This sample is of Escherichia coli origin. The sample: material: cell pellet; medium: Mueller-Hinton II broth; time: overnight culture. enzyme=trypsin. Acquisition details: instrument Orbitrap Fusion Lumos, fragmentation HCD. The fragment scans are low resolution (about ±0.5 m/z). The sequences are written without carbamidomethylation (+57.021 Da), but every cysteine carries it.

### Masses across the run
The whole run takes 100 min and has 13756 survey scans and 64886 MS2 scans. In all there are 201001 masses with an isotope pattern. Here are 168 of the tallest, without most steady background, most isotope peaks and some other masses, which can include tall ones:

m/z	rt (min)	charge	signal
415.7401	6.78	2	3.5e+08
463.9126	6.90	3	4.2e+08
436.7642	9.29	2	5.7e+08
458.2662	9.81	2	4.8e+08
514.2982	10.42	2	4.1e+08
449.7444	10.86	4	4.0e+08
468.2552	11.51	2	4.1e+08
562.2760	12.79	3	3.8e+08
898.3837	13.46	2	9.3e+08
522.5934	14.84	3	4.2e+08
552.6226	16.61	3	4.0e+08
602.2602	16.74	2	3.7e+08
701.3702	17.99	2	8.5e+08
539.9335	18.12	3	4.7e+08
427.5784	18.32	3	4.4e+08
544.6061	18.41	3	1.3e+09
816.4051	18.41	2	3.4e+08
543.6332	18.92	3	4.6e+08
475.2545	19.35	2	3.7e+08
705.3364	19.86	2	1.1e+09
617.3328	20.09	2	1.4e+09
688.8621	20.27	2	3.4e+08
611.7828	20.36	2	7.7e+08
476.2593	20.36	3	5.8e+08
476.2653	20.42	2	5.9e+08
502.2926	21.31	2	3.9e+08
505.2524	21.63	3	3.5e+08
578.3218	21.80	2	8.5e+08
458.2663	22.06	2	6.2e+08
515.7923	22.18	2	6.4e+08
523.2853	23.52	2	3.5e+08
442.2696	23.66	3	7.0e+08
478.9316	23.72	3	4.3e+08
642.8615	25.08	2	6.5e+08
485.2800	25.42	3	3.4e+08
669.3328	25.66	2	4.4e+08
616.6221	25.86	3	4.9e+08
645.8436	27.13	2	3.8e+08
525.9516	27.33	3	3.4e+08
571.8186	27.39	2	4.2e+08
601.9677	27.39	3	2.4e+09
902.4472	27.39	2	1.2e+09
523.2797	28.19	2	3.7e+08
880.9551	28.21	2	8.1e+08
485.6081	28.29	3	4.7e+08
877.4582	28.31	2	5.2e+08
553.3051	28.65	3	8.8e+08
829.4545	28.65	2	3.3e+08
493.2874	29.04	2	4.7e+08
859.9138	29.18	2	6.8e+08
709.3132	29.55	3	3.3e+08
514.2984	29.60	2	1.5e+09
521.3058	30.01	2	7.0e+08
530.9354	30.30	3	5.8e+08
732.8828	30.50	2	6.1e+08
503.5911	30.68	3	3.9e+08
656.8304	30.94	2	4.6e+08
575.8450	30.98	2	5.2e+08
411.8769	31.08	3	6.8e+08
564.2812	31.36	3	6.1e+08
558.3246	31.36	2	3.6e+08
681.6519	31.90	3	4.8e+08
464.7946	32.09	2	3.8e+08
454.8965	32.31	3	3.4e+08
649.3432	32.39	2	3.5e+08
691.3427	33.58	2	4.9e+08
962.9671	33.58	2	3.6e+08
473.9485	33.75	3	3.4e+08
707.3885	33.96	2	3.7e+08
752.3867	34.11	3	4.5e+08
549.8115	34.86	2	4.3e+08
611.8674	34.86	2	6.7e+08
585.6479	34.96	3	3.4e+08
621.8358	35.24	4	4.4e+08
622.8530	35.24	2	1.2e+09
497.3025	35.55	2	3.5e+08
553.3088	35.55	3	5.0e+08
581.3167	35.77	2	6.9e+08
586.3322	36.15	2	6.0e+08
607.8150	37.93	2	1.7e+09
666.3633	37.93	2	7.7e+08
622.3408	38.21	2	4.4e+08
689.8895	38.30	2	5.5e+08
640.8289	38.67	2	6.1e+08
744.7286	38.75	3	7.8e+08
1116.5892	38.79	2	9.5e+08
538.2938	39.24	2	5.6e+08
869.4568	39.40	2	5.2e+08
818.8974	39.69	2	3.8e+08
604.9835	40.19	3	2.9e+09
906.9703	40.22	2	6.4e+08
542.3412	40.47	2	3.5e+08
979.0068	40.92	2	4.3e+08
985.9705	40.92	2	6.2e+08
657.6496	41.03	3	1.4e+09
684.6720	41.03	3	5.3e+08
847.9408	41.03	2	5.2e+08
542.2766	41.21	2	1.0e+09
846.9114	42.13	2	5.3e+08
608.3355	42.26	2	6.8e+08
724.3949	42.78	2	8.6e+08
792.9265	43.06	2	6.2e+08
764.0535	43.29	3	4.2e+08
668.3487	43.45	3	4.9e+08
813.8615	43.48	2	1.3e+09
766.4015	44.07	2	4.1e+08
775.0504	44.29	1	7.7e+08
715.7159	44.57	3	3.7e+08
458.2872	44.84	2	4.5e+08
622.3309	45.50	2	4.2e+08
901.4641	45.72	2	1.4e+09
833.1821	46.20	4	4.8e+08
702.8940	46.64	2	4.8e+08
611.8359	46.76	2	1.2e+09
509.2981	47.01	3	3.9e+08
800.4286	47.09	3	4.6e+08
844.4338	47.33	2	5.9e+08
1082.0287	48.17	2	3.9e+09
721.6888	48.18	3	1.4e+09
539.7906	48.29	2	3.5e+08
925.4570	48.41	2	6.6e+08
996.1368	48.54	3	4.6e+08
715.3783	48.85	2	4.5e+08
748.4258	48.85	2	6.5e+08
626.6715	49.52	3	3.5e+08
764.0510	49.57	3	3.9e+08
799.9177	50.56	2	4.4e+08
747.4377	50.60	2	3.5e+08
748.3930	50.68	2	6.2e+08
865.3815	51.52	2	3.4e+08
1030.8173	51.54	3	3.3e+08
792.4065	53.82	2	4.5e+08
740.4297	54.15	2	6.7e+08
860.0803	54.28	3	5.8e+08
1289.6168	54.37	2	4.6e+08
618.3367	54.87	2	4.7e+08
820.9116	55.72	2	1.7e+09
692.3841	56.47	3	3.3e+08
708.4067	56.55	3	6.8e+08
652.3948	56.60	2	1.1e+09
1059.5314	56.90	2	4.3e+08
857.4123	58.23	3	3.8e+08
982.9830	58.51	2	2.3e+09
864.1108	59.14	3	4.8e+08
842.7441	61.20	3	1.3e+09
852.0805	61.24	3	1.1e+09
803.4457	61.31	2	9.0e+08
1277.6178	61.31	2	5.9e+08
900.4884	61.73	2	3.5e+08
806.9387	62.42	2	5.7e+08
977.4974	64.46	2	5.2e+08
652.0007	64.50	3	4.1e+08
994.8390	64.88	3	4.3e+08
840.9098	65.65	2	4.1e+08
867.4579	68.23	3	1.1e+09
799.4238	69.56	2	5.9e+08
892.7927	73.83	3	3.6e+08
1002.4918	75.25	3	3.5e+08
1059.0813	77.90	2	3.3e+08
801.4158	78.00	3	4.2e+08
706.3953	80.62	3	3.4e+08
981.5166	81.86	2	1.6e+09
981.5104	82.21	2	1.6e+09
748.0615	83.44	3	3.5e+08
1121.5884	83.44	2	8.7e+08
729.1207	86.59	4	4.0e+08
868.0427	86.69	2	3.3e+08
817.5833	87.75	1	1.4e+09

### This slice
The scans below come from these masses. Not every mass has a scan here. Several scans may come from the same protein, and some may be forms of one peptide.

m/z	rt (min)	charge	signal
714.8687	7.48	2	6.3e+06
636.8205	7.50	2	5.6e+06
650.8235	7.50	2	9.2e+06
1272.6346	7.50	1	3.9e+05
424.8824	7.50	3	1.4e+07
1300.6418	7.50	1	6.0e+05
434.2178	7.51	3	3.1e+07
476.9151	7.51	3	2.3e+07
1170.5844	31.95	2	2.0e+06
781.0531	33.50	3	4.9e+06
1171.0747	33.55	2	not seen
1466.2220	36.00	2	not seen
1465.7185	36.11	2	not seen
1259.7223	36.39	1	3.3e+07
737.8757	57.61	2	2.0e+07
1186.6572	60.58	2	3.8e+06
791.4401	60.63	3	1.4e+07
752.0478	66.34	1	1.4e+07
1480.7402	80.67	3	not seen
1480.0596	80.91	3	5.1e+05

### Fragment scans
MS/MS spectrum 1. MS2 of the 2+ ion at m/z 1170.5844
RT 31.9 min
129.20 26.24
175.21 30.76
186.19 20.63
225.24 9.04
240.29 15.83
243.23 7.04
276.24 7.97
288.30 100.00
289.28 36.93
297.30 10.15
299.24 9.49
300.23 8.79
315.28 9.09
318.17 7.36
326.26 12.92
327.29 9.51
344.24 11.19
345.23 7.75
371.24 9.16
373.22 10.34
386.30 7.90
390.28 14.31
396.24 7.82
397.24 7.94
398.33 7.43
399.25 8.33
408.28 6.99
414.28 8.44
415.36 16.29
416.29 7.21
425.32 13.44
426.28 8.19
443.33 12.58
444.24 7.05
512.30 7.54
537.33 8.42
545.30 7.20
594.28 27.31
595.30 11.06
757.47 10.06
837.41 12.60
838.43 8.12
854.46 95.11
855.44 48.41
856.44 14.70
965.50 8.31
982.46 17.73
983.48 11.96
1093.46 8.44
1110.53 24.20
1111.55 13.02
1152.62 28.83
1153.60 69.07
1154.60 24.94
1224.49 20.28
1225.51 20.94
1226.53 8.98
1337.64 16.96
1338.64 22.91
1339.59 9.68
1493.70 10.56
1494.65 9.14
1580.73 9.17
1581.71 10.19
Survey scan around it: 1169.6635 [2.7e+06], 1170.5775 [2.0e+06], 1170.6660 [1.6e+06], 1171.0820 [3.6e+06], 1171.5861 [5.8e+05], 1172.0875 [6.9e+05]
Rank 1: GKGTVSTESGVLNQQPYGFNTR (0.99)
Ions assigned:
129.20 26.24 unknown
175.21 30.76 y1
186.19 20.63 b2
225.24 9.04 b3-H2O
240.29 15.83 unknown
243.23 7.04 b3
276.24 7.97 y2
288.30 100.00 unknown
289.28 36.93 unknown
297.30 10.15 unknown
299.24 9.49 unknown
300.23 8.79 unknown
315.28 9.09 unknown
318.17 7.36 unknown
326.26 12.92 b4-H2O
327.29 9.51 unknown
344.24 11.19 b4
345.23 7.75 unknown
371.24 9.16 unknown
373.22 10.34 y3-NH3
386.30 7.90 unknown
390.28 14.31 y3
396.24 7.82 unknown
397.24 7.94 unknown
398.33 7.43 unknown
399.25 8.33 unknown
408.28 6.99 unknown
414.28 8.44 unknown
415.36 16.29 a5
416.29 7.21 unknown
425.32 13.44 b5-H2O
426.28 8.19 unknown
443.33 12.58 b5
444.24 7.05 unknown
512.30 7.54 b6-H2O
537.33 8.42 y4
545.30 7.20 unknown
594.28 27.31 y5
595.30 11.06 y5+i
757.47 10.06 y6
837.41 12.60 y7-NH3
838.43 8.12 y7-NH3+i
854.46 95.11 y7
855.44 48.41 y7+i
856.44 14.70 unknown
965.50 8.31 y8-NH3
982.46 17.73 y8
983.48 11.96 y8+i
1093.46 8.44 y9-NH3
1110.53 24.20 y9
1111.55 13.02 y9+i
1152.62 28.83 unknown
1153.60 69.07 unknown
1154.60 24.94 unknown
1224.49 20.28 y10
1225.51 20.94 unknown
1226.53 8.98 unknown
1337.64 16.96 y11
1338.64 22.91 unknown
1339.59 9.68 unknown
1493.70 10.56 y13
1494.65 9.14 y13+i
1580.73 9.17 y14
1581.71 10.19 y14+i

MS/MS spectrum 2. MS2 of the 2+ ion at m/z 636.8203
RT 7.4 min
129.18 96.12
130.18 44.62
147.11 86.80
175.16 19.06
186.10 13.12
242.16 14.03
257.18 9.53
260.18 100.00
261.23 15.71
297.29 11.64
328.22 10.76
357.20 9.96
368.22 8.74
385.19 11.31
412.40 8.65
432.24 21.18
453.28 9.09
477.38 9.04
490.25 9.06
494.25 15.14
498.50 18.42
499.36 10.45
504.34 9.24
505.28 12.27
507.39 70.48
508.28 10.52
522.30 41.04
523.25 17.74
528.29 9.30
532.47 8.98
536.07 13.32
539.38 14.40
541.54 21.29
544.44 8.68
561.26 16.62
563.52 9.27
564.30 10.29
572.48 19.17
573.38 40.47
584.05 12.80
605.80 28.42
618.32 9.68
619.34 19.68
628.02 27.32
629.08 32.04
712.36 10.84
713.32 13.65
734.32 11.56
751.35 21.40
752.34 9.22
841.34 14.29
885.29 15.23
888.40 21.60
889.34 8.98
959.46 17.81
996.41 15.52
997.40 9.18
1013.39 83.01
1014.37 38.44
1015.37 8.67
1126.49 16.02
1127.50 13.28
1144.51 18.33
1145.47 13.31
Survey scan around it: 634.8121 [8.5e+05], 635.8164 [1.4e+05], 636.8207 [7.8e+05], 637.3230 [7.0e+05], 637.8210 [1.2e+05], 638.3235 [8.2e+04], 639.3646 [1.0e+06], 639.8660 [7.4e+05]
Rank 1: KGQAHW[Trp->Kynurenin]EGDIK (0.90)
Ions assigned:
129.18 96.12 y1-H2O
130.18 44.62 unknown
147.11 86.80 y1
175.16 19.06 unknown
186.10 13.12 b2
242.16 14.03 y2-H2O
257.18 9.53 unknown
260.18 100.00 y2
261.23 15.71 unknown
297.29 11.64 unknown
328.22 10.76 unknown
357.20 9.96 a4 or y3-H2O
368.22 8.74 b4-NH3
385.19 11.31 b4
412.40 8.65 unknown
432.24 21.18 y4
453.28 9.09 unknown
477.38 9.04 unknown
490.25 9.06 unknown
494.25 15.14 a5
498.50 18.42 unknown
499.36 10.45 unknown
504.34 9.24 b5-H2O
505.28 12.27 b5-NH3
507.39 70.48 b9^2
508.28 10.52 unknown
522.30 41.04 b5
523.25 17.74 b5+i
528.29 9.30 unknown
532.47 8.98 unknown
536.07 13.32 unknown
539.38 14.40 unknown
541.54 21.29 unknown
544.44 8.68 y9^2
561.26 16.62 y5
563.52 9.27 unknown
564.30 10.29 unknown
572.48 19.17 unknown
573.38 40.47 unknown
584.05 12.80 unknown
605.80 28.42 unknown
618.32 9.68 unknown
619.34 19.68 unknown
628.02 27.32 precursor-H2O^2
629.08 32.04 unknown
712.36 10.84 b6
713.32 13.65 unknown
734.32 11.56 y6-NH3
751.35 21.40 y6
752.34 9.22 y6+i
841.34 14.29 b7
885.29 15.23 unknown
888.40 21.60 y7
889.34 8.98 y7+i
959.46 17.81 y8
996.41 15.52 b9-NH3
997.40 9.18 b9-NH3+i
1013.39 83.01 b9
1014.37 38.44 b9+i
1015.37 8.67 unknown
1126.49 16.02 b10
1127.50 13.28 unknown
1144.51 18.33 y10
1145.47 13.31 y10+i

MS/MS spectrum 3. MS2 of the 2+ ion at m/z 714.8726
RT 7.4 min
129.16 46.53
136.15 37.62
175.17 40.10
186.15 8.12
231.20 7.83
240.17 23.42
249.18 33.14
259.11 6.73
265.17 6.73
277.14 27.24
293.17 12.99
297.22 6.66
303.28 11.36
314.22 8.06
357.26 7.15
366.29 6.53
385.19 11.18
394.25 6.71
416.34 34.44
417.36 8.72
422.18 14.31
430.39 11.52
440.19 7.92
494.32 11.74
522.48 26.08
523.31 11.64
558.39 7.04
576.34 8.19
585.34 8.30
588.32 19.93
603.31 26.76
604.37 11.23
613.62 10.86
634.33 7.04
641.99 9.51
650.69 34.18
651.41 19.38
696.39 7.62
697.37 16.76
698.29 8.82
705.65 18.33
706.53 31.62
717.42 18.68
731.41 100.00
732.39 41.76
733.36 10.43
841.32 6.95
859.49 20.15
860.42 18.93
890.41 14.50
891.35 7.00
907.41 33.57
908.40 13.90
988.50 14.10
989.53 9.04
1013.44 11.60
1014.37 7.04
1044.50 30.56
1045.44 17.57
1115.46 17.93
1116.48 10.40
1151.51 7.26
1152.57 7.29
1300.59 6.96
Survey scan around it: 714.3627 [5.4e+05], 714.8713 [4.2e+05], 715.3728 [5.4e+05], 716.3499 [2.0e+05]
Compared with scan 2, the neutral mass is about 156.10 Da heavier. The peaks in common include that scan's b2, b4, b7 and b9. Shifted by that mass: that scan's y1 to 303.28 (y2 here), y2 to 416.34 (y3 here), y4 to 588.32 (y5 here), y5 to 717.42 (y6 here), y6 to 907.41 (y7 here).
Rank 1: KGQAHW[Trp->Kynurenin]EGDIKR (0.90)
Ions assigned:
129.16 46.53 unknown
136.15 37.62 unknown
175.17 40.10 y1
186.15 8.12 b2
231.20 7.83 unknown
240.17 23.42 unknown
249.18 33.14 unknown
259.11 6.73 unknown
265.17 6.73 unknown
277.14 27.24 unknown
293.17 12.99 unknown
297.22 6.66 b3-NH3
303.28 11.36 y2
314.22 8.06 b3
357.26 7.15 a4
366.29 6.53 unknown
385.19 11.18 b4
394.25 6.71 unknown
416.34 34.44 y3
417.36 8.72 y3+i
422.18 14.31 unknown
430.39 11.52 unknown
440.19 7.92 unknown
494.32 11.74 a5
522.48 26.08 unknown
523.31 11.64 unknown
558.39 7.04 y9^2
576.34 8.19 unknown
585.34 8.30 unknown
588.32 19.93 y5
603.31 26.76 unknown
604.37 11.23 unknown
613.62 10.86 unknown
634.33 7.04 unknown
641.99 9.51 y11-H2O^2
650.69 34.18 y11^2
651.41 19.38 unknown
696.39 7.62 unknown
697.37 16.76 unknown
698.29 8.82 unknown
705.65 18.33 unknown
706.53 31.62 unknown
717.42 18.68 y6
731.41 100.00 unknown
732.39 41.76 unknown
733.36 10.43 unknown
841.32 6.95 b7
859.49 20.15 unknown
860.42 18.93 unknown
890.41 14.50 y7-NH3
891.35 7.00 y7-NH3+i
907.41 33.57 y7
908.40 13.90 y7+i
988.50 14.10 unknown
989.53 9.04 unknown
1013.44 11.60 b9
1014.37 7.04 b9+i
1044.50 30.56 y8
1045.44 17.57 y8+i
1115.46 17.93 y9
1116.48 10.40 y9+i
1151.51 7.26 unknown
1152.57 7.29 unknown
1300.59 6.96 y11

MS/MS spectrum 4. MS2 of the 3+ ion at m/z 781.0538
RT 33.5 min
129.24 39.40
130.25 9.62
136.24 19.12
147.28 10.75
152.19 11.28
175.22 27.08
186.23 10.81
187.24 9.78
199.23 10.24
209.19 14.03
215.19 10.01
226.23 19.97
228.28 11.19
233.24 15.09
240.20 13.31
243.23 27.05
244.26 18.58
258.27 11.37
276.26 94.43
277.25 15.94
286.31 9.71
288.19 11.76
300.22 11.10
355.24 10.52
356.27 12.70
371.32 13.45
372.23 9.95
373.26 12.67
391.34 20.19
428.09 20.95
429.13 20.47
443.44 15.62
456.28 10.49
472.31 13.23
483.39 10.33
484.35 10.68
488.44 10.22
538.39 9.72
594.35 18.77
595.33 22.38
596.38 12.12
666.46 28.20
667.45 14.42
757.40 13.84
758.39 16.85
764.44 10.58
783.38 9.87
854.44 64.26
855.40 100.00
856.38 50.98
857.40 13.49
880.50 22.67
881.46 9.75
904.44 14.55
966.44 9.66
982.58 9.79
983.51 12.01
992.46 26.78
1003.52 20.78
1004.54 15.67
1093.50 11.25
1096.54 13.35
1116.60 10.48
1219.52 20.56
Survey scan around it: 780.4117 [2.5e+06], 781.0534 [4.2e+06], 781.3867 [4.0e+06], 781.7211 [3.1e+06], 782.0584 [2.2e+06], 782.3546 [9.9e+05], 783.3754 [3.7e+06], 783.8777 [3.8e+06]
Compared with scan 1, the neutral mass is about 0.99 Da heavier. Recurring here: that scan's b2, b3, b5, y1 and y2.
Rank 1: GKGTVSTESGVLNQQPYGFN[Deamidated]TR (0.98)
Ions assigned:
129.24 39.40 unknown
130.25 9.62 unknown
136.24 19.12 immonium Y
147.28 10.75 unknown
152.19 11.28 unknown
175.22 27.08 y1
186.23 10.81 b2
187.24 9.78 unknown
199.23 10.24 unknown
209.19 14.03 unknown
215.19 10.01 a3
226.23 19.97 b3-NH3
228.28 11.19 unknown
233.24 15.09 unknown
240.20 13.31 unknown
243.23 27.05 b3
244.26 18.58 unknown
258.27 11.37 y2-H2O
276.26 94.43 y2
277.25 15.94 unknown
286.31 9.71 unknown
288.19 11.76 unknown
300.22 11.10 unknown
355.24 10.52 unknown
356.27 12.70 unknown
371.32 13.45 unknown
372.23 9.95 unknown
373.26 12.67 y3-H2O
391.34 20.19 y3
428.09 20.95 unknown
429.13 20.47 unknown
443.44 15.62 b5
456.28 10.49 unknown
472.31 13.23 unknown
483.39 10.33 unknown
484.35 10.68 unknown
488.44 10.22 unknown
538.39 9.72 y4
594.35 18.77 unknown
595.33 22.38 y5
596.38 12.12 unknown
666.46 28.20 unknown
667.45 14.42 unknown
757.40 13.84 unknown
758.39 16.85 y6
764.44 10.58 unknown
783.38 9.87 unknown
854.44 64.26 unknown
855.40 100.00 y7
856.38 50.98 y7+i
857.40 13.49 unknown
880.50 22.67 unknown
881.46 9.75 unknown
904.44 14.55 b10
966.44 9.66 unknown
982.58 9.79 unknown
983.51 12.01 y8
992.46 26.78 unknown
1003.52 20.78 b11
1004.54 15.67 b11+i
1093.50 11.25 unknown
1096.54 13.35 unknown
1116.60 10.48 b12
1219.52 20.56 unknown

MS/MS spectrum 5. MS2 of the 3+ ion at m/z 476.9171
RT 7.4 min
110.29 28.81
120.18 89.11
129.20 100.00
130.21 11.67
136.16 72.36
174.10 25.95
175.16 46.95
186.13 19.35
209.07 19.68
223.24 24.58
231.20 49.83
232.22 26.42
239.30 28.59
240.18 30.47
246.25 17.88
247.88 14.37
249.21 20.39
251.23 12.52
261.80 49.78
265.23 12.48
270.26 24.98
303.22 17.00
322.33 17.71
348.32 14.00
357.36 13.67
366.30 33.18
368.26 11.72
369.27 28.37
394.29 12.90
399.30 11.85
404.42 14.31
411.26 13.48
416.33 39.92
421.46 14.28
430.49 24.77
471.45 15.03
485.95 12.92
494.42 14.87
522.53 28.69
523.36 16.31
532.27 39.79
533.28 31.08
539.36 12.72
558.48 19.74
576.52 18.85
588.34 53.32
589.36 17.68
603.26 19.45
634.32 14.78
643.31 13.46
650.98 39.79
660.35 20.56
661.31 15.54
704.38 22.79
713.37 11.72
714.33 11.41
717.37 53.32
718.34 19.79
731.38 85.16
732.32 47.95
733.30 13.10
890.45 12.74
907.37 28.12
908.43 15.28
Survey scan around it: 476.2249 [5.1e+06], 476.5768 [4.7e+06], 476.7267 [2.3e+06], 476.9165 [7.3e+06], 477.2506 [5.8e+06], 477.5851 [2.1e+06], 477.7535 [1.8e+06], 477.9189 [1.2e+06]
Same neutral mass as scan 3, in a different charge state and at about the same time. The peaks in common include that scan's b2, y1, y2, y3, y5, y6, y9^2 and y11^2.
Rank 1: KGQAHW[Trp->Kynurenin]EGDIKR (0.90)
Ions assigned:
110.29 28.81 unknown
120.18 89.11 unknown
129.20 100.00 unknown
130.21 11.67 unknown
136.16 72.36 unknown
174.10 25.95 unknown
175.16 46.95 y1
186.13 19.35 b2
209.07 19.68 unknown
223.24 24.58 unknown
231.20 49.83 unknown
232.22 26.42 unknown
239.30 28.59 unknown
240.18 30.47 y6^3
246.25 17.88 unknown
247.88 14.37 unknown
249.21 20.39 unknown
251.23 12.52 unknown
261.80 49.78 b5^2
265.23 12.48 unknown
270.26 24.98 unknown
303.22 17.00 y2
322.33 17.71 unknown
348.32 14.00 unknown
357.36 13.67 unknown
366.30 33.18 unknown
368.26 11.72 unknown
369.27 28.37 unknown
394.29 12.90 unknown
399.30 11.85 y3-NH3
404.42 14.31 unknown
411.26 13.48 unknown
416.33 39.92 y3
421.46 14.28 b7^2
430.49 24.77 unknown
471.45 15.03 unknown
485.95 12.92 unknown
494.42 14.87 unknown
522.53 28.69 unknown
523.36 16.31 unknown
532.27 39.79 unknown
533.28 31.08 unknown
539.36 12.72 unknown
558.48 19.74 y9^2
576.52 18.85 unknown
588.34 53.32 y5
589.36 17.68 y5+i
603.26 19.45 unknown
634.32 14.78 unknown
643.31 13.46 unknown
650.98 39.79 y11^2
660.35 20.56 unknown
661.31 15.54 unknown
704.38 22.79 unknown
713.37 11.72 unknown
714.33 11.41 unknown
717.37 53.32 y6
718.34 19.79 y6+i
731.38 85.16 unknown
732.32 47.95 unknown
733.30 13.10 unknown
890.45 12.74 y7-NH3
907.37 28.12 unknown
908.43 15.28 unknown

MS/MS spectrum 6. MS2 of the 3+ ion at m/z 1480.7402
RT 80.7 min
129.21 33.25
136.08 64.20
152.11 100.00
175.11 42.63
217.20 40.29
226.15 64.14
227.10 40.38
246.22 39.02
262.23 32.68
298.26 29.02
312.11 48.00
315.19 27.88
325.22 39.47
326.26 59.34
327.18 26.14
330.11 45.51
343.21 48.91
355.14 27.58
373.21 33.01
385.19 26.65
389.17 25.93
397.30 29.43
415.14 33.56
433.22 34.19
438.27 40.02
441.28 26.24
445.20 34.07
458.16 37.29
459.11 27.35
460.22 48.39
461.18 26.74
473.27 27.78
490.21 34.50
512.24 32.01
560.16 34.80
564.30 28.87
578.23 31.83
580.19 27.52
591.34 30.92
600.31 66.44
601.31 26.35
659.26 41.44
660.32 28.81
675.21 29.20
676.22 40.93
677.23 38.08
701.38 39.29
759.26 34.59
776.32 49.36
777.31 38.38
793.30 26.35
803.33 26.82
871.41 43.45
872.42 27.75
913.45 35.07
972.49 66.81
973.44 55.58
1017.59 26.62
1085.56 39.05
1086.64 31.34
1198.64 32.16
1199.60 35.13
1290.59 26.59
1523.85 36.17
Rank 1: TDSEFNVIGEPEVFYCKPADDYLPQPGAVLITGITPQEAR picked at isotope +3 (0.85)
Ions assigned:
129.21 33.25 unknown
136.08 64.20 immonium Y
152.11 100.00 unknown
175.11 42.63 y1
217.20 40.29 b2 or b4^2
226.15 64.14 unknown
227.10 40.38 unknown
246.22 39.02 y2
262.23 32.68 unknown
298.26 29.02 unknown
312.11 48.00 unknown
315.19 27.88 unknown
325.22 39.47 unknown
326.26 59.34 unknown
327.18 26.14 unknown
330.11 45.51 unknown
343.21 48.91 unknown
355.14 27.58 unknown
373.21 33.01 unknown
385.19 26.65 unknown
389.17 25.93 unknown
397.30 29.43 b7^2
415.14 33.56 b4-H2O
433.22 34.19 b4
438.27 40.02 unknown
441.28 26.24 unknown
445.20 34.07 unknown
458.16 37.29 unknown
459.11 27.35 unknown
460.22 48.39 unknown
461.18 26.74 unknown
473.27 27.78 unknown
490.21 34.50 unknown
512.24 32.01 unknown
560.16 34.80 unknown
564.30 28.87 unknown
578.23 31.83 unknown
580.19 27.52 b5
591.34 30.92 unknown
600.31 66.44 y5
601.31 26.35 y5+i
659.26 41.44 unknown
660.32 28.81 unknown
675.21 29.20 unknown
676.22 40.93 b6-H2O
677.23 38.08 unknown
701.38 39.29 y6
759.26 34.59 unknown
776.32 49.36 b7-NH3
777.31 38.38 unknown
793.30 26.35 b7
803.33 26.82 unknown
871.41 43.45 y8
872.42 27.75 y8+i
913.45 35.07 unknown
972.49 66.81 y9
973.44 55.58 unknown
1017.59 26.62 unknown
1085.56 39.05 y10
1086.64 31.34 y10+i
1198.64 32.16 y11
1199.60 35.13 unknown
1290.59 26.59 a12
1523.85 36.17 unknown

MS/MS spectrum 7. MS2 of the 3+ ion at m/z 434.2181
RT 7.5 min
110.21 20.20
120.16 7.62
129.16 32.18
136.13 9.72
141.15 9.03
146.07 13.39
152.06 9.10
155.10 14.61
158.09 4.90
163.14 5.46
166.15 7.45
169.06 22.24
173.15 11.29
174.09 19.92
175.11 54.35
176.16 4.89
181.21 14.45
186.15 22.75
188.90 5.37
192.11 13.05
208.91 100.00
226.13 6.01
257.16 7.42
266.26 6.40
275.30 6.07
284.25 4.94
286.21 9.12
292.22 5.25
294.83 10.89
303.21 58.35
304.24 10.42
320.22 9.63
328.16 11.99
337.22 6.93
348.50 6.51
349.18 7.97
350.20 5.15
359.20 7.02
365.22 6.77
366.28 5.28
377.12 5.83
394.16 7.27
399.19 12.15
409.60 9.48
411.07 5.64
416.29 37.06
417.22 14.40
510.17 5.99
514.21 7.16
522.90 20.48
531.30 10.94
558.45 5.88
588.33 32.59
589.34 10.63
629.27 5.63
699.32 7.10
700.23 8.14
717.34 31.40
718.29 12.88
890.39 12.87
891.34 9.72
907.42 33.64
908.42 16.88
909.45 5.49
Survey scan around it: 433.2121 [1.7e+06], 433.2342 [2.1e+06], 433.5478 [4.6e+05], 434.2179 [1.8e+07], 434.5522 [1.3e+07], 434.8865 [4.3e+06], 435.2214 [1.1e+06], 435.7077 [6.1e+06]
Compared with scan 5, the neutral mass is about 128.10 Da lighter. Shared peaks include that scan's y1, y2, y3, y5, y6 and y9^2.
Rank 1: GQAHW[Trp->Kynurenin]EGDIKR (0.90)
Ions assigned:
110.21 20.20 immonium H
120.16 7.62 unknown
129.16 32.18 b3^2
136.13 9.72 unknown
141.15 9.03 unknown
146.07 13.39 unknown
152.06 9.10 y2^2
155.10 14.61 unknown
158.09 4.90 unknown
163.14 5.46 unknown
166.15 7.45 unknown
169.06 22.24 b2-NH3
173.15 11.29 unknown
174.09 19.92 unknown
175.11 54.35 y1
176.16 4.89 unknown
181.21 14.45 unknown
186.15 22.75 b2
188.90 5.37 unknown
192.11 13.05 unknown
208.91 100.00 y3^2
226.13 6.01 unknown
257.16 7.42 b3
266.26 6.40 y4^2
275.30 6.07 unknown
284.25 4.94 unknown
286.21 9.12 unknown
292.22 5.25 unknown
294.83 10.89 y5^2
303.21 58.35 y2
304.24 10.42 unknown
320.22 9.63 unknown
328.16 11.99 unknown
337.22 6.93 unknown
348.50 6.51 unknown
349.18 7.97 unknown
350.20 5.15 unknown
359.20 7.02 y6^2
365.22 6.77 unknown
366.28 5.28 unknown
377.12 5.83 unknown
394.16 7.27 b4
399.19 12.15 y3-NH3
409.60 9.48 unknown
411.07 5.64 unknown
416.29 37.06 y3
417.22 14.40 y3+i
510.17 5.99 unknown
514.21 7.16 unknown
522.90 20.48 y8^2
531.30 10.94 y4
558.45 5.88 y9^2
588.33 32.59 y5
589.34 10.63 y5+i
629.27 5.63 unknown
699.32 7.10 y6-H2O
700.23 8.14 unknown
717.34 31.40 y6
718.29 12.88 y6+i
890.39 12.87 y7-NH3
891.34 9.72 unknown
907.42 33.64 y7
908.42 16.88 y7+i
909.45 5.49 unknown

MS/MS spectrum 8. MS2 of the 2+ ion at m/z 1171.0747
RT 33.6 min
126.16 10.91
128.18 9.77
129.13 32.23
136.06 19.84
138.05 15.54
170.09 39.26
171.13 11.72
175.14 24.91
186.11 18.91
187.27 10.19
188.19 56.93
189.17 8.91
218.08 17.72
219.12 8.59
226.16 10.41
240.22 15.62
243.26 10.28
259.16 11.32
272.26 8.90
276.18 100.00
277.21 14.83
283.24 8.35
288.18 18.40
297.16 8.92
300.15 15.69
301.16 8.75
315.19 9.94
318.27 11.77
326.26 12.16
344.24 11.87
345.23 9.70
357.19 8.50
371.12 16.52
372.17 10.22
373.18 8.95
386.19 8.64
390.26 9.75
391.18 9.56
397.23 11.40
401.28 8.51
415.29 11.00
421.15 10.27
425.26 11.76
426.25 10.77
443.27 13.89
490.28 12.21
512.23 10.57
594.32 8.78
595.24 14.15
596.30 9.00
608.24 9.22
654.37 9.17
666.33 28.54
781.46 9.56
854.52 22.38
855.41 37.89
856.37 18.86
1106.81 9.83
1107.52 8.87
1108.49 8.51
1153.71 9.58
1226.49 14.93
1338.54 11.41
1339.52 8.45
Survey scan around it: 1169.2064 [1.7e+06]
Same neutral mass as scan 4, at another charge and at about the same time. Shared peaks include that scan's b2, b3, b5, y1, y2, y3, y5 and y7.
Rank 1: GKGTVSTESGVLNQQPYGFN[Deamidated]TR (0.90)
Ions assigned:
126.16 10.91 unknown
128.18 9.77 unknown
129.13 32.23 unknown
136.06 19.84 immonium Y
138.05 15.54 unknown
170.09 39.26 unknown
171.13 11.72 unknown
175.14 24.91 y1
186.11 18.91 b2
187.27 10.19 unknown
188.19 56.93 unknown
189.17 8.91 unknown
218.08 17.72 unknown
219.12 8.59 unknown
226.16 10.41 b3-NH3
240.22 15.62 unknown
243.26 10.28 b3
259.16 11.32 y2-NH3
272.26 8.90 unknown
276.18 100.00 y2
277.21 14.83 unknown
283.24 8.35 unknown
288.18 18.40 unknown
297.16 8.92 unknown
300.15 15.69 unknown
301.16 8.75 unknown
315.19 9.94 unknown
318.27 11.77 unknown
326.26 12.16 b4-H2O
344.24 11.87 b4
345.23 9.70 unknown
357.19 8.50 unknown
371.12 16.52 unknown
372.17 10.22 unknown
373.18 8.95 unknown
386.19 8.64 unknown
390.26 9.75 unknown
391.18 9.56 y3
397.23 11.40 unknown
401.28 8.51 unknown
415.29 11.00 a5
421.15 10.27 unknown
425.26 11.76 b5-H2O
426.25 10.77 unknown
443.27 13.89 b5
490.28 12.21 unknown
512.23 10.57 b6-H2O
594.32 8.78 unknown
595.24 14.15 y5
596.30 9.00 unknown
608.24 9.22 unknown
654.37 9.17 unknown
666.33 28.54 unknown
781.46 9.56 unknown
854.52 22.38 unknown
855.41 37.89 y7
856.37 18.86 y7+i
1106.81 9.83 unknown
1107.52 8.87 unknown
1108.49 8.51 unknown
1153.71 9.58 unknown
1226.49 14.93 unknown
1338.54 11.41 y11
1339.52 8.45 y11+i

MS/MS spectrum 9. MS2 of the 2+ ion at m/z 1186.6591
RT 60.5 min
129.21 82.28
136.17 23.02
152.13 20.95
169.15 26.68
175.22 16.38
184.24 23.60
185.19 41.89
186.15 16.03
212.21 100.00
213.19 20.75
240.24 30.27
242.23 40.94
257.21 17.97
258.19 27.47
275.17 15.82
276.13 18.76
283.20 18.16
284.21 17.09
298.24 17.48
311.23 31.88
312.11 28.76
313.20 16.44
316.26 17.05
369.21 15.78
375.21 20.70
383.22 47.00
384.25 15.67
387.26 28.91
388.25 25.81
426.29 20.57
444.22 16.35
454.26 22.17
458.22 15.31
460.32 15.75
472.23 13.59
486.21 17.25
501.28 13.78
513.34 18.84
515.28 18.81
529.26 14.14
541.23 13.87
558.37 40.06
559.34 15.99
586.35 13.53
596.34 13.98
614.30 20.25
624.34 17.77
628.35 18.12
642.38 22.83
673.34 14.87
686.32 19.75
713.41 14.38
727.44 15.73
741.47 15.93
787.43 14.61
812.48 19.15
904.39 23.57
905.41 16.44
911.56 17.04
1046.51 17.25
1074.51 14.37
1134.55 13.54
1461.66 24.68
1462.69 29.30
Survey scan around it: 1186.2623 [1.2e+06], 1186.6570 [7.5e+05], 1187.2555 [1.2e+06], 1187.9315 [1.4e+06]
Rank 1: IALKSEVAVPGIDASTFDGIIQK (0.99)
Ions assigned:
129.21 82.28 y1-H2O or y2-H2O^2
136.17 23.02 unknown
152.13 20.95 unknown
169.15 26.68 unknown
175.22 16.38 unknown
184.24 23.60 unknown
185.19 41.89 b2
186.15 16.03 unknown
212.21 100.00 unknown
213.19 20.75 unknown
240.24 30.27 unknown
242.23 40.94 unknown
257.21 17.97 y2-H2O
258.19 27.47 y2-NH3
275.17 15.82 y2
276.13 18.76 unknown
283.20 18.16 unknown
284.21 17.09 unknown
298.24 17.48 b3
311.23 31.88 unknown
312.11 28.76 unknown
313.20 16.44 unknown
316.26 17.05 unknown
369.21 15.78 unknown
375.21 20.70 unknown
383.22 47.00 unknown
384.25 15.67 unknown
387.26 28.91 unknown
388.25 25.81 y3
426.29 20.57 b4
444.22 16.35 unknown
454.26 22.17 unknown
458.22 15.31 unknown
460.32 15.75 unknown
472.23 13.59 unknown
486.21 17.25 unknown
501.28 13.78 y4
513.34 18.84 b5
515.28 18.81 unknown
529.26 14.14 unknown
541.23 13.87 unknown
558.37 40.06 y5
559.34 15.99 y5+i
586.35 13.53 unknown
596.34 13.98 unknown
614.30 20.25 a6
624.34 17.77 b6-H2O
628.35 18.12 unknown
642.38 22.83 b6
673.34 14.87 y6
686.32 19.75 unknown
713.41 14.38 a7
727.44 15.73 unknown
741.47 15.93 b7
787.43 14.61 unknown
812.48 19.15 b8
904.39 23.57 unknown
905.41 16.44 unknown
911.56 17.04 b9
1046.51 17.25 unknown
1074.51 14.37 unknown
1134.55 13.54 unknown
1461.66 24.68 y14
1462.69 29.30 unknown

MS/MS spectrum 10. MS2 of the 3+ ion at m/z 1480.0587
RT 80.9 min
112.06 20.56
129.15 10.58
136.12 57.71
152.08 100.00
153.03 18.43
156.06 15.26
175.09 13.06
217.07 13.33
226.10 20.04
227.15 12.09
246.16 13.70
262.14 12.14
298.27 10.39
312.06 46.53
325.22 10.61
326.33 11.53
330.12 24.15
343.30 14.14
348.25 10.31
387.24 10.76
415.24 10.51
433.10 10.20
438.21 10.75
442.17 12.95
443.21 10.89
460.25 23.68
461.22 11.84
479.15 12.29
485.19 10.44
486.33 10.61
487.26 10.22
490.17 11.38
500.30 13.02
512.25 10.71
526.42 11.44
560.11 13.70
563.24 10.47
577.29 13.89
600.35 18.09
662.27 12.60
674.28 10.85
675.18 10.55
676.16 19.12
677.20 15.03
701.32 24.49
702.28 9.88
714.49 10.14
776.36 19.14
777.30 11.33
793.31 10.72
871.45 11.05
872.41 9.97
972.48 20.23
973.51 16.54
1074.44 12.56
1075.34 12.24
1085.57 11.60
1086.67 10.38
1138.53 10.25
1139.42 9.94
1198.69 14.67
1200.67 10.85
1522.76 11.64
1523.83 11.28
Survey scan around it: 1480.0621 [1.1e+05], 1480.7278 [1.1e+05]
Rank 1: TDSEFNVIGEPEVFYCKPADDYLPQPGAVLITGITPQEAR picked at isotope +1 (0.85)
Ions assigned:
112.06 20.56 unknown
129.15 10.58 unknown
136.12 57.71 immonium Y
152.08 100.00 unknown
153.03 18.43 unknown
156.06 15.26 unknown
175.09 13.06 y1
217.07 13.33 b2
226.10 20.04 unknown
227.15 12.09 unknown
246.16 13.70 y2
262.14 12.14 unknown
298.27 10.39 unknown
312.06 46.53 unknown
325.22 10.61 unknown
326.33 11.53 unknown
330.12 24.15 unknown
343.30 14.14 unknown
348.25 10.31 unknown
387.24 10.76 unknown
415.24 10.51 unknown
433.10 10.20 b4
438.21 10.75 unknown
442.17 12.95 unknown
443.21 10.89 unknown
460.25 23.68 unknown
461.22 11.84 unknown
479.15 12.29 unknown
485.19 10.44 y4-H2O
486.33 10.61 unknown
487.26 10.22 unknown
490.17 11.38 unknown
500.30 13.02 unknown
512.25 10.71 unknown
526.42 11.44 unknown
560.11 13.70 unknown
563.24 10.47 unknown
577.29 13.89 unknown
600.35 18.09 y5
662.27 12.60 unknown
674.28 10.85 unknown
675.18 10.55 unknown
676.16 19.12 unknown
677.20 15.03 unknown
701.32 24.49 y6
702.28 9.88 y6+i
714.49 10.14 unknown
776.36 19.14 b7-NH3
777.30 11.33 b7-NH3+i
793.31 10.72 b7
871.45 11.05 y8
872.41 9.97 unknown
972.48 20.23 y9
973.51 16.54 unknown
1074.44 12.56 b10-H2O
1075.34 12.24 unknown
1085.57 11.60 y10
1086.67 10.38 unknown
1138.53 10.25 unknown
1139.42 9.94 unknown
1198.69 14.67 y11
1200.67 10.85 unknown
1522.76 11.64 y15
1523.83 11.28 y15+i

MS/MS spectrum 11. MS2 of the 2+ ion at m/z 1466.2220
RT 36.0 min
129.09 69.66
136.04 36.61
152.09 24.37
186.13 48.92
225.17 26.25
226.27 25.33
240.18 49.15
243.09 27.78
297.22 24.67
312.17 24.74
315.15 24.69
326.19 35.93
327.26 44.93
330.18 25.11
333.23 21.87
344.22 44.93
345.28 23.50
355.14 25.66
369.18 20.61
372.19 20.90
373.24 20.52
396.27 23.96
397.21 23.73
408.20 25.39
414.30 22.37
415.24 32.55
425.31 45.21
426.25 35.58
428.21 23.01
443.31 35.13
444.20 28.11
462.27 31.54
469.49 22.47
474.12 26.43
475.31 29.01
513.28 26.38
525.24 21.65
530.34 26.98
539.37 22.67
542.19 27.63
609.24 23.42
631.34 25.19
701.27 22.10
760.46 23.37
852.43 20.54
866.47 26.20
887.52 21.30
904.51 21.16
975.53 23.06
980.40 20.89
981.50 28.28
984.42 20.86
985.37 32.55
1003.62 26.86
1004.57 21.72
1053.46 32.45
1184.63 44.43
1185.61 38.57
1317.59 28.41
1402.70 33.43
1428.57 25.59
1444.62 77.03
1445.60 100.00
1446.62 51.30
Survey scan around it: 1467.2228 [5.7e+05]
Rank 1: GKGTVSTESGVLNQQPYGFNTRFEGEK picked at isotope +1 (0.90); or GKGTVSTESGVLNQQPYGFN[Deamidated]TRFEGEK (0.05)
Ions assigned under the best match:
129.09 69.66 y1-H2O
136.04 36.61 immonium Y
152.09 24.37 unknown
186.13 48.92 b2
225.17 26.25 b3-H2O
226.27 25.33 unknown
240.18 49.15 unknown
243.09 27.78 b3
297.22 24.67 unknown
312.17 24.74 unknown
315.15 24.69 y3-H2O
326.19 35.93 b4-H2O
327.26 44.93 b4-NH3
330.18 25.11 unknown
333.23 21.87 y3
344.22 44.93 b4
345.28 23.50 unknown
355.14 25.66 unknown
369.18 20.61 unknown
372.19 20.90 unknown
373.24 20.52 unknown
396.27 23.96 unknown
397.21 23.73 unknown
408.20 25.39 unknown
414.30 22.37 unknown
415.24 32.55 unknown
425.31 45.21 b5-H2O
426.25 35.58 unknown
428.21 23.01 unknown
443.31 35.13 b5
444.20 28.11 unknown
462.27 31.54 y4
469.49 22.47 unknown
474.12 26.43 unknown
475.31 29.01 unknown
513.28 26.38 b6-NH3
525.24 21.65 unknown
530.34 26.98 b6
539.37 22.67 unknown
542.19 27.63 unknown
609.24 23.42 y5
631.34 25.19 b7
701.27 22.10 unknown
760.46 23.37 b8
852.43 20.54 unknown
866.47 26.20 y7
887.52 21.30 b10-NH3
904.51 21.16 b10
975.53 23.06 a11
980.40 20.89 y8
981.50 28.28 unknown
984.42 20.86 unknown
985.37 32.55 unknown
1003.62 26.86 b11
1004.57 21.72 b11+i
1053.46 32.45 unknown
1184.63 44.43 y10
1185.61 38.57 y10+i
1317.59 28.41 unknown
1402.70 33.43 unknown
1428.57 25.59 unknown
1444.62 77.03 y12
1445.60 100.00 unknown
1446.62 51.30 unknown

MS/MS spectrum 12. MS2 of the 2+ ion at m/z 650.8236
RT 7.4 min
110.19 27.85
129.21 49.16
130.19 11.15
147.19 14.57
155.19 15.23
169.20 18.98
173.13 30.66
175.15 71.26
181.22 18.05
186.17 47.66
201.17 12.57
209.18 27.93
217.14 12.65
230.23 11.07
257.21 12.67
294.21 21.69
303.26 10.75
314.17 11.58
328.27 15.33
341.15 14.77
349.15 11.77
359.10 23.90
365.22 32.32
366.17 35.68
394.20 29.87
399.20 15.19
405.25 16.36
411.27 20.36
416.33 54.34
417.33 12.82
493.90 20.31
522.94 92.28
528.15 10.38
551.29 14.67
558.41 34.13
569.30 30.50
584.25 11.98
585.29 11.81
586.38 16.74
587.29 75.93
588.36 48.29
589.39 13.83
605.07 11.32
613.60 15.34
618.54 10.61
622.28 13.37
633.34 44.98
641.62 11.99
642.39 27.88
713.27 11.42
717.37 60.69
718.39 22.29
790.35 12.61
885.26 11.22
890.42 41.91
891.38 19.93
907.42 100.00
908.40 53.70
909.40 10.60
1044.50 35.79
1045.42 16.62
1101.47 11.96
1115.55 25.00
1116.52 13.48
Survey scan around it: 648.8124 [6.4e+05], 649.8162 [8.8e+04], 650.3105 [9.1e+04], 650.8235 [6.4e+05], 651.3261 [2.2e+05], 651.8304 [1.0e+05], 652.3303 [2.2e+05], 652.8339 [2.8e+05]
Same neutral mass as scan 7, in a different charge state and at about the same time. Shared peaks include scan 7's y1, y2, y3, y5, y6, y7, y8^2 and y9^2.
Rank 1: GQAHW[Trp->Kynurenin]EGDIKR (0.90)
Ions assigned:
110.19 27.85 immonium H
129.21 49.16 unknown
130.19 11.15 unknown
147.19 14.57 unknown
155.19 15.23 unknown
169.20 18.98 unknown
173.13 30.66 unknown
175.15 71.26 y1
181.22 18.05 unknown
186.17 47.66 b2
201.17 12.57 unknown
209.18 27.93 unknown
217.14 12.65 unknown
230.23 11.07 unknown
257.21 12.67 b3
294.21 21.69 unknown
303.26 10.75 y2
314.17 11.58 unknown
328.27 15.33 unknown
341.15 14.77 unknown
349.15 11.77 unknown
359.10 23.90 unknown
365.22 32.32 unknown
366.17 35.68 a4
394.20 29.87 b4
399.20 15.19 unknown
405.25 16.36 unknown
411.27 20.36 unknown
416.33 54.34 y3
417.33 12.82 y3+i
493.90 20.31 unknown
522.94 92.28 y8^2
528.15 10.38 unknown
551.29 14.67 unknown
558.41 34.13 y9^2
569.30 30.50 unknown
584.25 11.98 b5
585.29 11.81 unknown
586.38 16.74 unknown
587.29 75.93 unknown
588.36 48.29 y5
589.39 13.83 y5+i
605.07 11.32 unknown
613.60 15.34 unknown
618.54 10.61 unknown
622.28 13.37 y10^2
633.34 44.98 unknown
641.62 11.99 unknown
642.39 27.88 unknown
713.27 11.42 b6
717.37 60.69 y6
718.39 22.29 y6+i
790.35 12.61 unknown
885.26 11.22 b8
890.42 41.91 unknown
891.38 19.93 unknown
907.42 100.00 y7
908.40 53.70 y7+i
909.40 10.60 unknown
1044.50 35.79 y8
1045.42 16.62 y8+i
1101.47 11.96 unknown
1115.55 25.00 y9
1116.52 13.48 y9+i

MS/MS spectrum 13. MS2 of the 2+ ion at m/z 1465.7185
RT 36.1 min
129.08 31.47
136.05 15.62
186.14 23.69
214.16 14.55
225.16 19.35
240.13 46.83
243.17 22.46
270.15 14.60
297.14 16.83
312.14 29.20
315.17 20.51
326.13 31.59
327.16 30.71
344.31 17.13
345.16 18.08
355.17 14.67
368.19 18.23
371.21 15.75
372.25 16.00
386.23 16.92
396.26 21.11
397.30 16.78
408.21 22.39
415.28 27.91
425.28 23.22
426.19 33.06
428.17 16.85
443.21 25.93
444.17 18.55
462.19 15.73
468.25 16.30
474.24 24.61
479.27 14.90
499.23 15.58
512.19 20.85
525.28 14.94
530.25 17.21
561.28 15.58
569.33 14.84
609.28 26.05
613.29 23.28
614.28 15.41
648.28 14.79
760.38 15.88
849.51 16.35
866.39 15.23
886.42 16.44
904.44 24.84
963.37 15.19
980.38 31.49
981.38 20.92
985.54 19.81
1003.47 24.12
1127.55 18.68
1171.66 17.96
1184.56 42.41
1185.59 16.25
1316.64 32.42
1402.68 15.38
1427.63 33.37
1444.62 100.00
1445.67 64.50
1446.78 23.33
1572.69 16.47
Relative to scan 1, this peptide measures about 590.27 Da heavier. The peaks in common include scan 1's b2, b3, b4 and b5. Shifted by that mass: that scan's y2 to 866.39 (y7 here), y3 to 980.38 (y8 here), y4 to 1127.55 (y9 here), y5 to 1184.56 (y10 here), y7 to 1444.62 (y12 here).
Rank 1: GKGTVSTESGVLNQQPYGFNTRFEGEK (0.99)
Ions assigned:
129.08 31.47 y1-H2O
136.05 15.62 immonium Y
186.14 23.69 b2
214.16 14.55 unknown
225.16 19.35 b3-H2O
240.13 46.83 unknown
243.17 22.46 b3
270.15 14.60 unknown
297.14 16.83 unknown
312.14 29.20 unknown
315.17 20.51 y3-H2O
326.13 31.59 b4-H2O
327.16 30.71 unknown
344.31 17.13 b4
345.16 18.08 unknown
355.17 14.67 unknown
368.19 18.23 unknown
371.21 15.75 unknown
372.25 16.00 unknown
386.23 16.92 unknown
396.26 21.11 unknown
397.30 16.78 unknown
408.21 22.39 unknown
415.28 27.91 a5
425.28 23.22 b5-H2O
426.19 33.06 b5-NH3
428.17 16.85 unknown
443.21 25.93 b5
444.17 18.55 unknown
462.19 15.73 y4
468.25 16.30 unknown
474.24 24.61 unknown
479.27 14.90 unknown
499.23 15.58 unknown
512.19 20.85 b6-H2O
525.28 14.94 unknown
530.25 17.21 b6
561.28 15.58 unknown
569.33 14.84 unknown
609.28 26.05 y5
613.29 23.28 b7-H2O
614.28 15.41 unknown
648.28 14.79 unknown
760.38 15.88 b8
849.51 16.35 unknown
866.39 15.23 y7
886.42 16.44 b10-H2O
904.44 24.84 b10
963.37 15.19 y8-NH3
980.38 31.49 y8
981.38 20.92 y8+i
985.54 19.81 b11-H2O
1003.47 24.12 b11
1127.55 18.68 y9
1171.66 17.96 unknown
1184.56 42.41 y10
1185.59 16.25 y10+i
1316.64 32.42 unknown
1402.68 15.38 unknown
1427.63 33.37 y12-NH3
1444.62 100.00 y12
1445.67 64.50 y12+i
1446.78 23.33 unknown
1572.69 16.47 y13

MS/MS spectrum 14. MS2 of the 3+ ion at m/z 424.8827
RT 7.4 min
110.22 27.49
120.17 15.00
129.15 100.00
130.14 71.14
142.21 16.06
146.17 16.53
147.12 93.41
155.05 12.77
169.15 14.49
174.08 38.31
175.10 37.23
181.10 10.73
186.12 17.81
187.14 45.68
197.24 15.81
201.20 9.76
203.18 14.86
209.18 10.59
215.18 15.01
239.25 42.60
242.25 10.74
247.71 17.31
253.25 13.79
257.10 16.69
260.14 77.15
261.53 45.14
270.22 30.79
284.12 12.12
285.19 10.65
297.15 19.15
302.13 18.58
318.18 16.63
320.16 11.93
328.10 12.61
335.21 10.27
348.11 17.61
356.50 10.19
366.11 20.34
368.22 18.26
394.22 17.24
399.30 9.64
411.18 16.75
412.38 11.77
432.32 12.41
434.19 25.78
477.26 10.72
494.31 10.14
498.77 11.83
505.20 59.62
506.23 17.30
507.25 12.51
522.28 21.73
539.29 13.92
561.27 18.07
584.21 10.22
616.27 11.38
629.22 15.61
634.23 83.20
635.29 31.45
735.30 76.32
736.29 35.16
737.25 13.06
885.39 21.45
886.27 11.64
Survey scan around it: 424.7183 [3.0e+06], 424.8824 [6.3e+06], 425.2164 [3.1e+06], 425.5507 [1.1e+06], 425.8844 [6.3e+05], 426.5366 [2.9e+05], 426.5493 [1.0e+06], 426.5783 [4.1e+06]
The same neutral mass as scan 2, in a different charge state and at about the same time. The peaks in common include that scan's b2, b5, y1, y2, y4 and y5.
Rank 1: KGQAHW[Trp->Kynurenin]EGDIK (0.90)
Ions assigned:
110.22 27.49 immonium H
120.17 15.00 unknown
129.15 100.00 y1-H2O
130.14 71.14 unknown
142.21 16.06 unknown
146.17 16.53 unknown
147.12 93.41 y1
155.05 12.77 unknown
169.15 14.49 b2-NH3
174.08 38.31 unknown
175.10 37.23 unknown
181.10 10.73 unknown
186.12 17.81 b2
187.14 45.68 unknown
197.24 15.81 unknown
201.20 9.76 unknown
203.18 14.86 unknown
209.18 10.59 unknown
215.18 15.01 unknown
239.25 42.60 unknown
242.25 10.74 unknown
247.71 17.31 unknown
253.25 13.79 unknown
257.10 16.69 unknown
260.14 77.15 y2
261.53 45.14 b5^2
270.22 30.79 unknown
284.12 12.12 unknown
285.19 10.65 unknown
297.15 19.15 b3-NH3 or y7^3
302.13 18.58 unknown
318.18 16.63 unknown
320.16 11.93 unknown
328.10 12.61 unknown
335.21 10.27 unknown
348.11 17.61 unknown
356.50 10.19 unknown
366.11 20.34 unknown
368.22 18.26 b4-NH3
394.22 17.24 unknown
399.30 9.64 unknown
411.18 16.75 unknown
412.38 11.77 unknown
432.32 12.41 y4
434.19 25.78 unknown
477.26 10.72 unknown
494.31 10.14 unknown
498.77 11.83 unknown
505.20 59.62 unknown
506.23 17.30 unknown
507.25 12.51 unknown
522.28 21.73 b5
539.29 13.92 unknown
561.27 18.07 y5
584.21 10.22 unknown
616.27 11.38 unknown
629.22 15.61 unknown
634.23 83.20 unknown
635.29 31.45 unknown
735.30 76.32 unknown
736.29 35.16 unknown
737.25 13.06 unknown
885.39 21.45 unknown
886.27 11.64 unknown

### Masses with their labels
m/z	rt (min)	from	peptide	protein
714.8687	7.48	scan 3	KGQAHW[Trp->Kynurenin]EGDIKR	osmC
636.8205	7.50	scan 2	KGQAHW[Trp->Kynurenin]EGDIK	osmC
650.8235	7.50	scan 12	GQAHW[Trp->Kynurenin]EGDIKR	osmC
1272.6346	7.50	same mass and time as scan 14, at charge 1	KGQAHW[Trp->Kynurenin]EGDIK	osmC
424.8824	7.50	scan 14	KGQAHW[Trp->Kynurenin]EGDIK	osmC
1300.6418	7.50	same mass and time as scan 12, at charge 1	GQAHW[Trp->Kynurenin]EGDIKR	osmC
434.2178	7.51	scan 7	GQAHW[Trp->Kynurenin]EGDIKR	osmC
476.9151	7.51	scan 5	KGQAHW[Trp->Kynurenin]EGDIKR	osmC
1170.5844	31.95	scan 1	GKGTVSTESGVLNQQPYGFNTR	osmC
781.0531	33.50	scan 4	GKGTVSTESGVLNQQPYGFN[Deamidated]TR	osmC
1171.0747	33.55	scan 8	GKGTVSTESGVLNQQPYGFN[Deamidated]TR	osmC
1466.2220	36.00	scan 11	GKGTVSTESGVLNQQPYGFNTRFEGEK picked at isotope +1	osmC
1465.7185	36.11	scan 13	GKGTVSTESGVLNQQPYGFNTRFEGEK	osmC
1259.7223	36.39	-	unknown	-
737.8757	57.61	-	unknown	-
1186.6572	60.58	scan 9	IALKSEVAVPGIDASTFDGIIQK	osmC
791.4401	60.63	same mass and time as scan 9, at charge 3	IALKSEVAVPGIDASTFDGIIQK	osmC
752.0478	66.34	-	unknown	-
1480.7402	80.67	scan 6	TDSEFNVIGEPEVFYCKPADDYLPQPGAVLITGITPQEAR picked at isotope +3	sbcB
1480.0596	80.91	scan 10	TDSEFNVIGEPEVFYCKPADDYLPQPGAVLITGITPQEAR picked at isotope +1	sbcB

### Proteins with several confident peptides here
- Scans 1, 2, 3, 4, 5, 7, 8, 9, 11, 12, 13 and 14: 6 peptides of Peroxiredoxin OsmC (osmC, P0C0L2). These scans cover residues 6-44 and 98-120 of its 143 residues.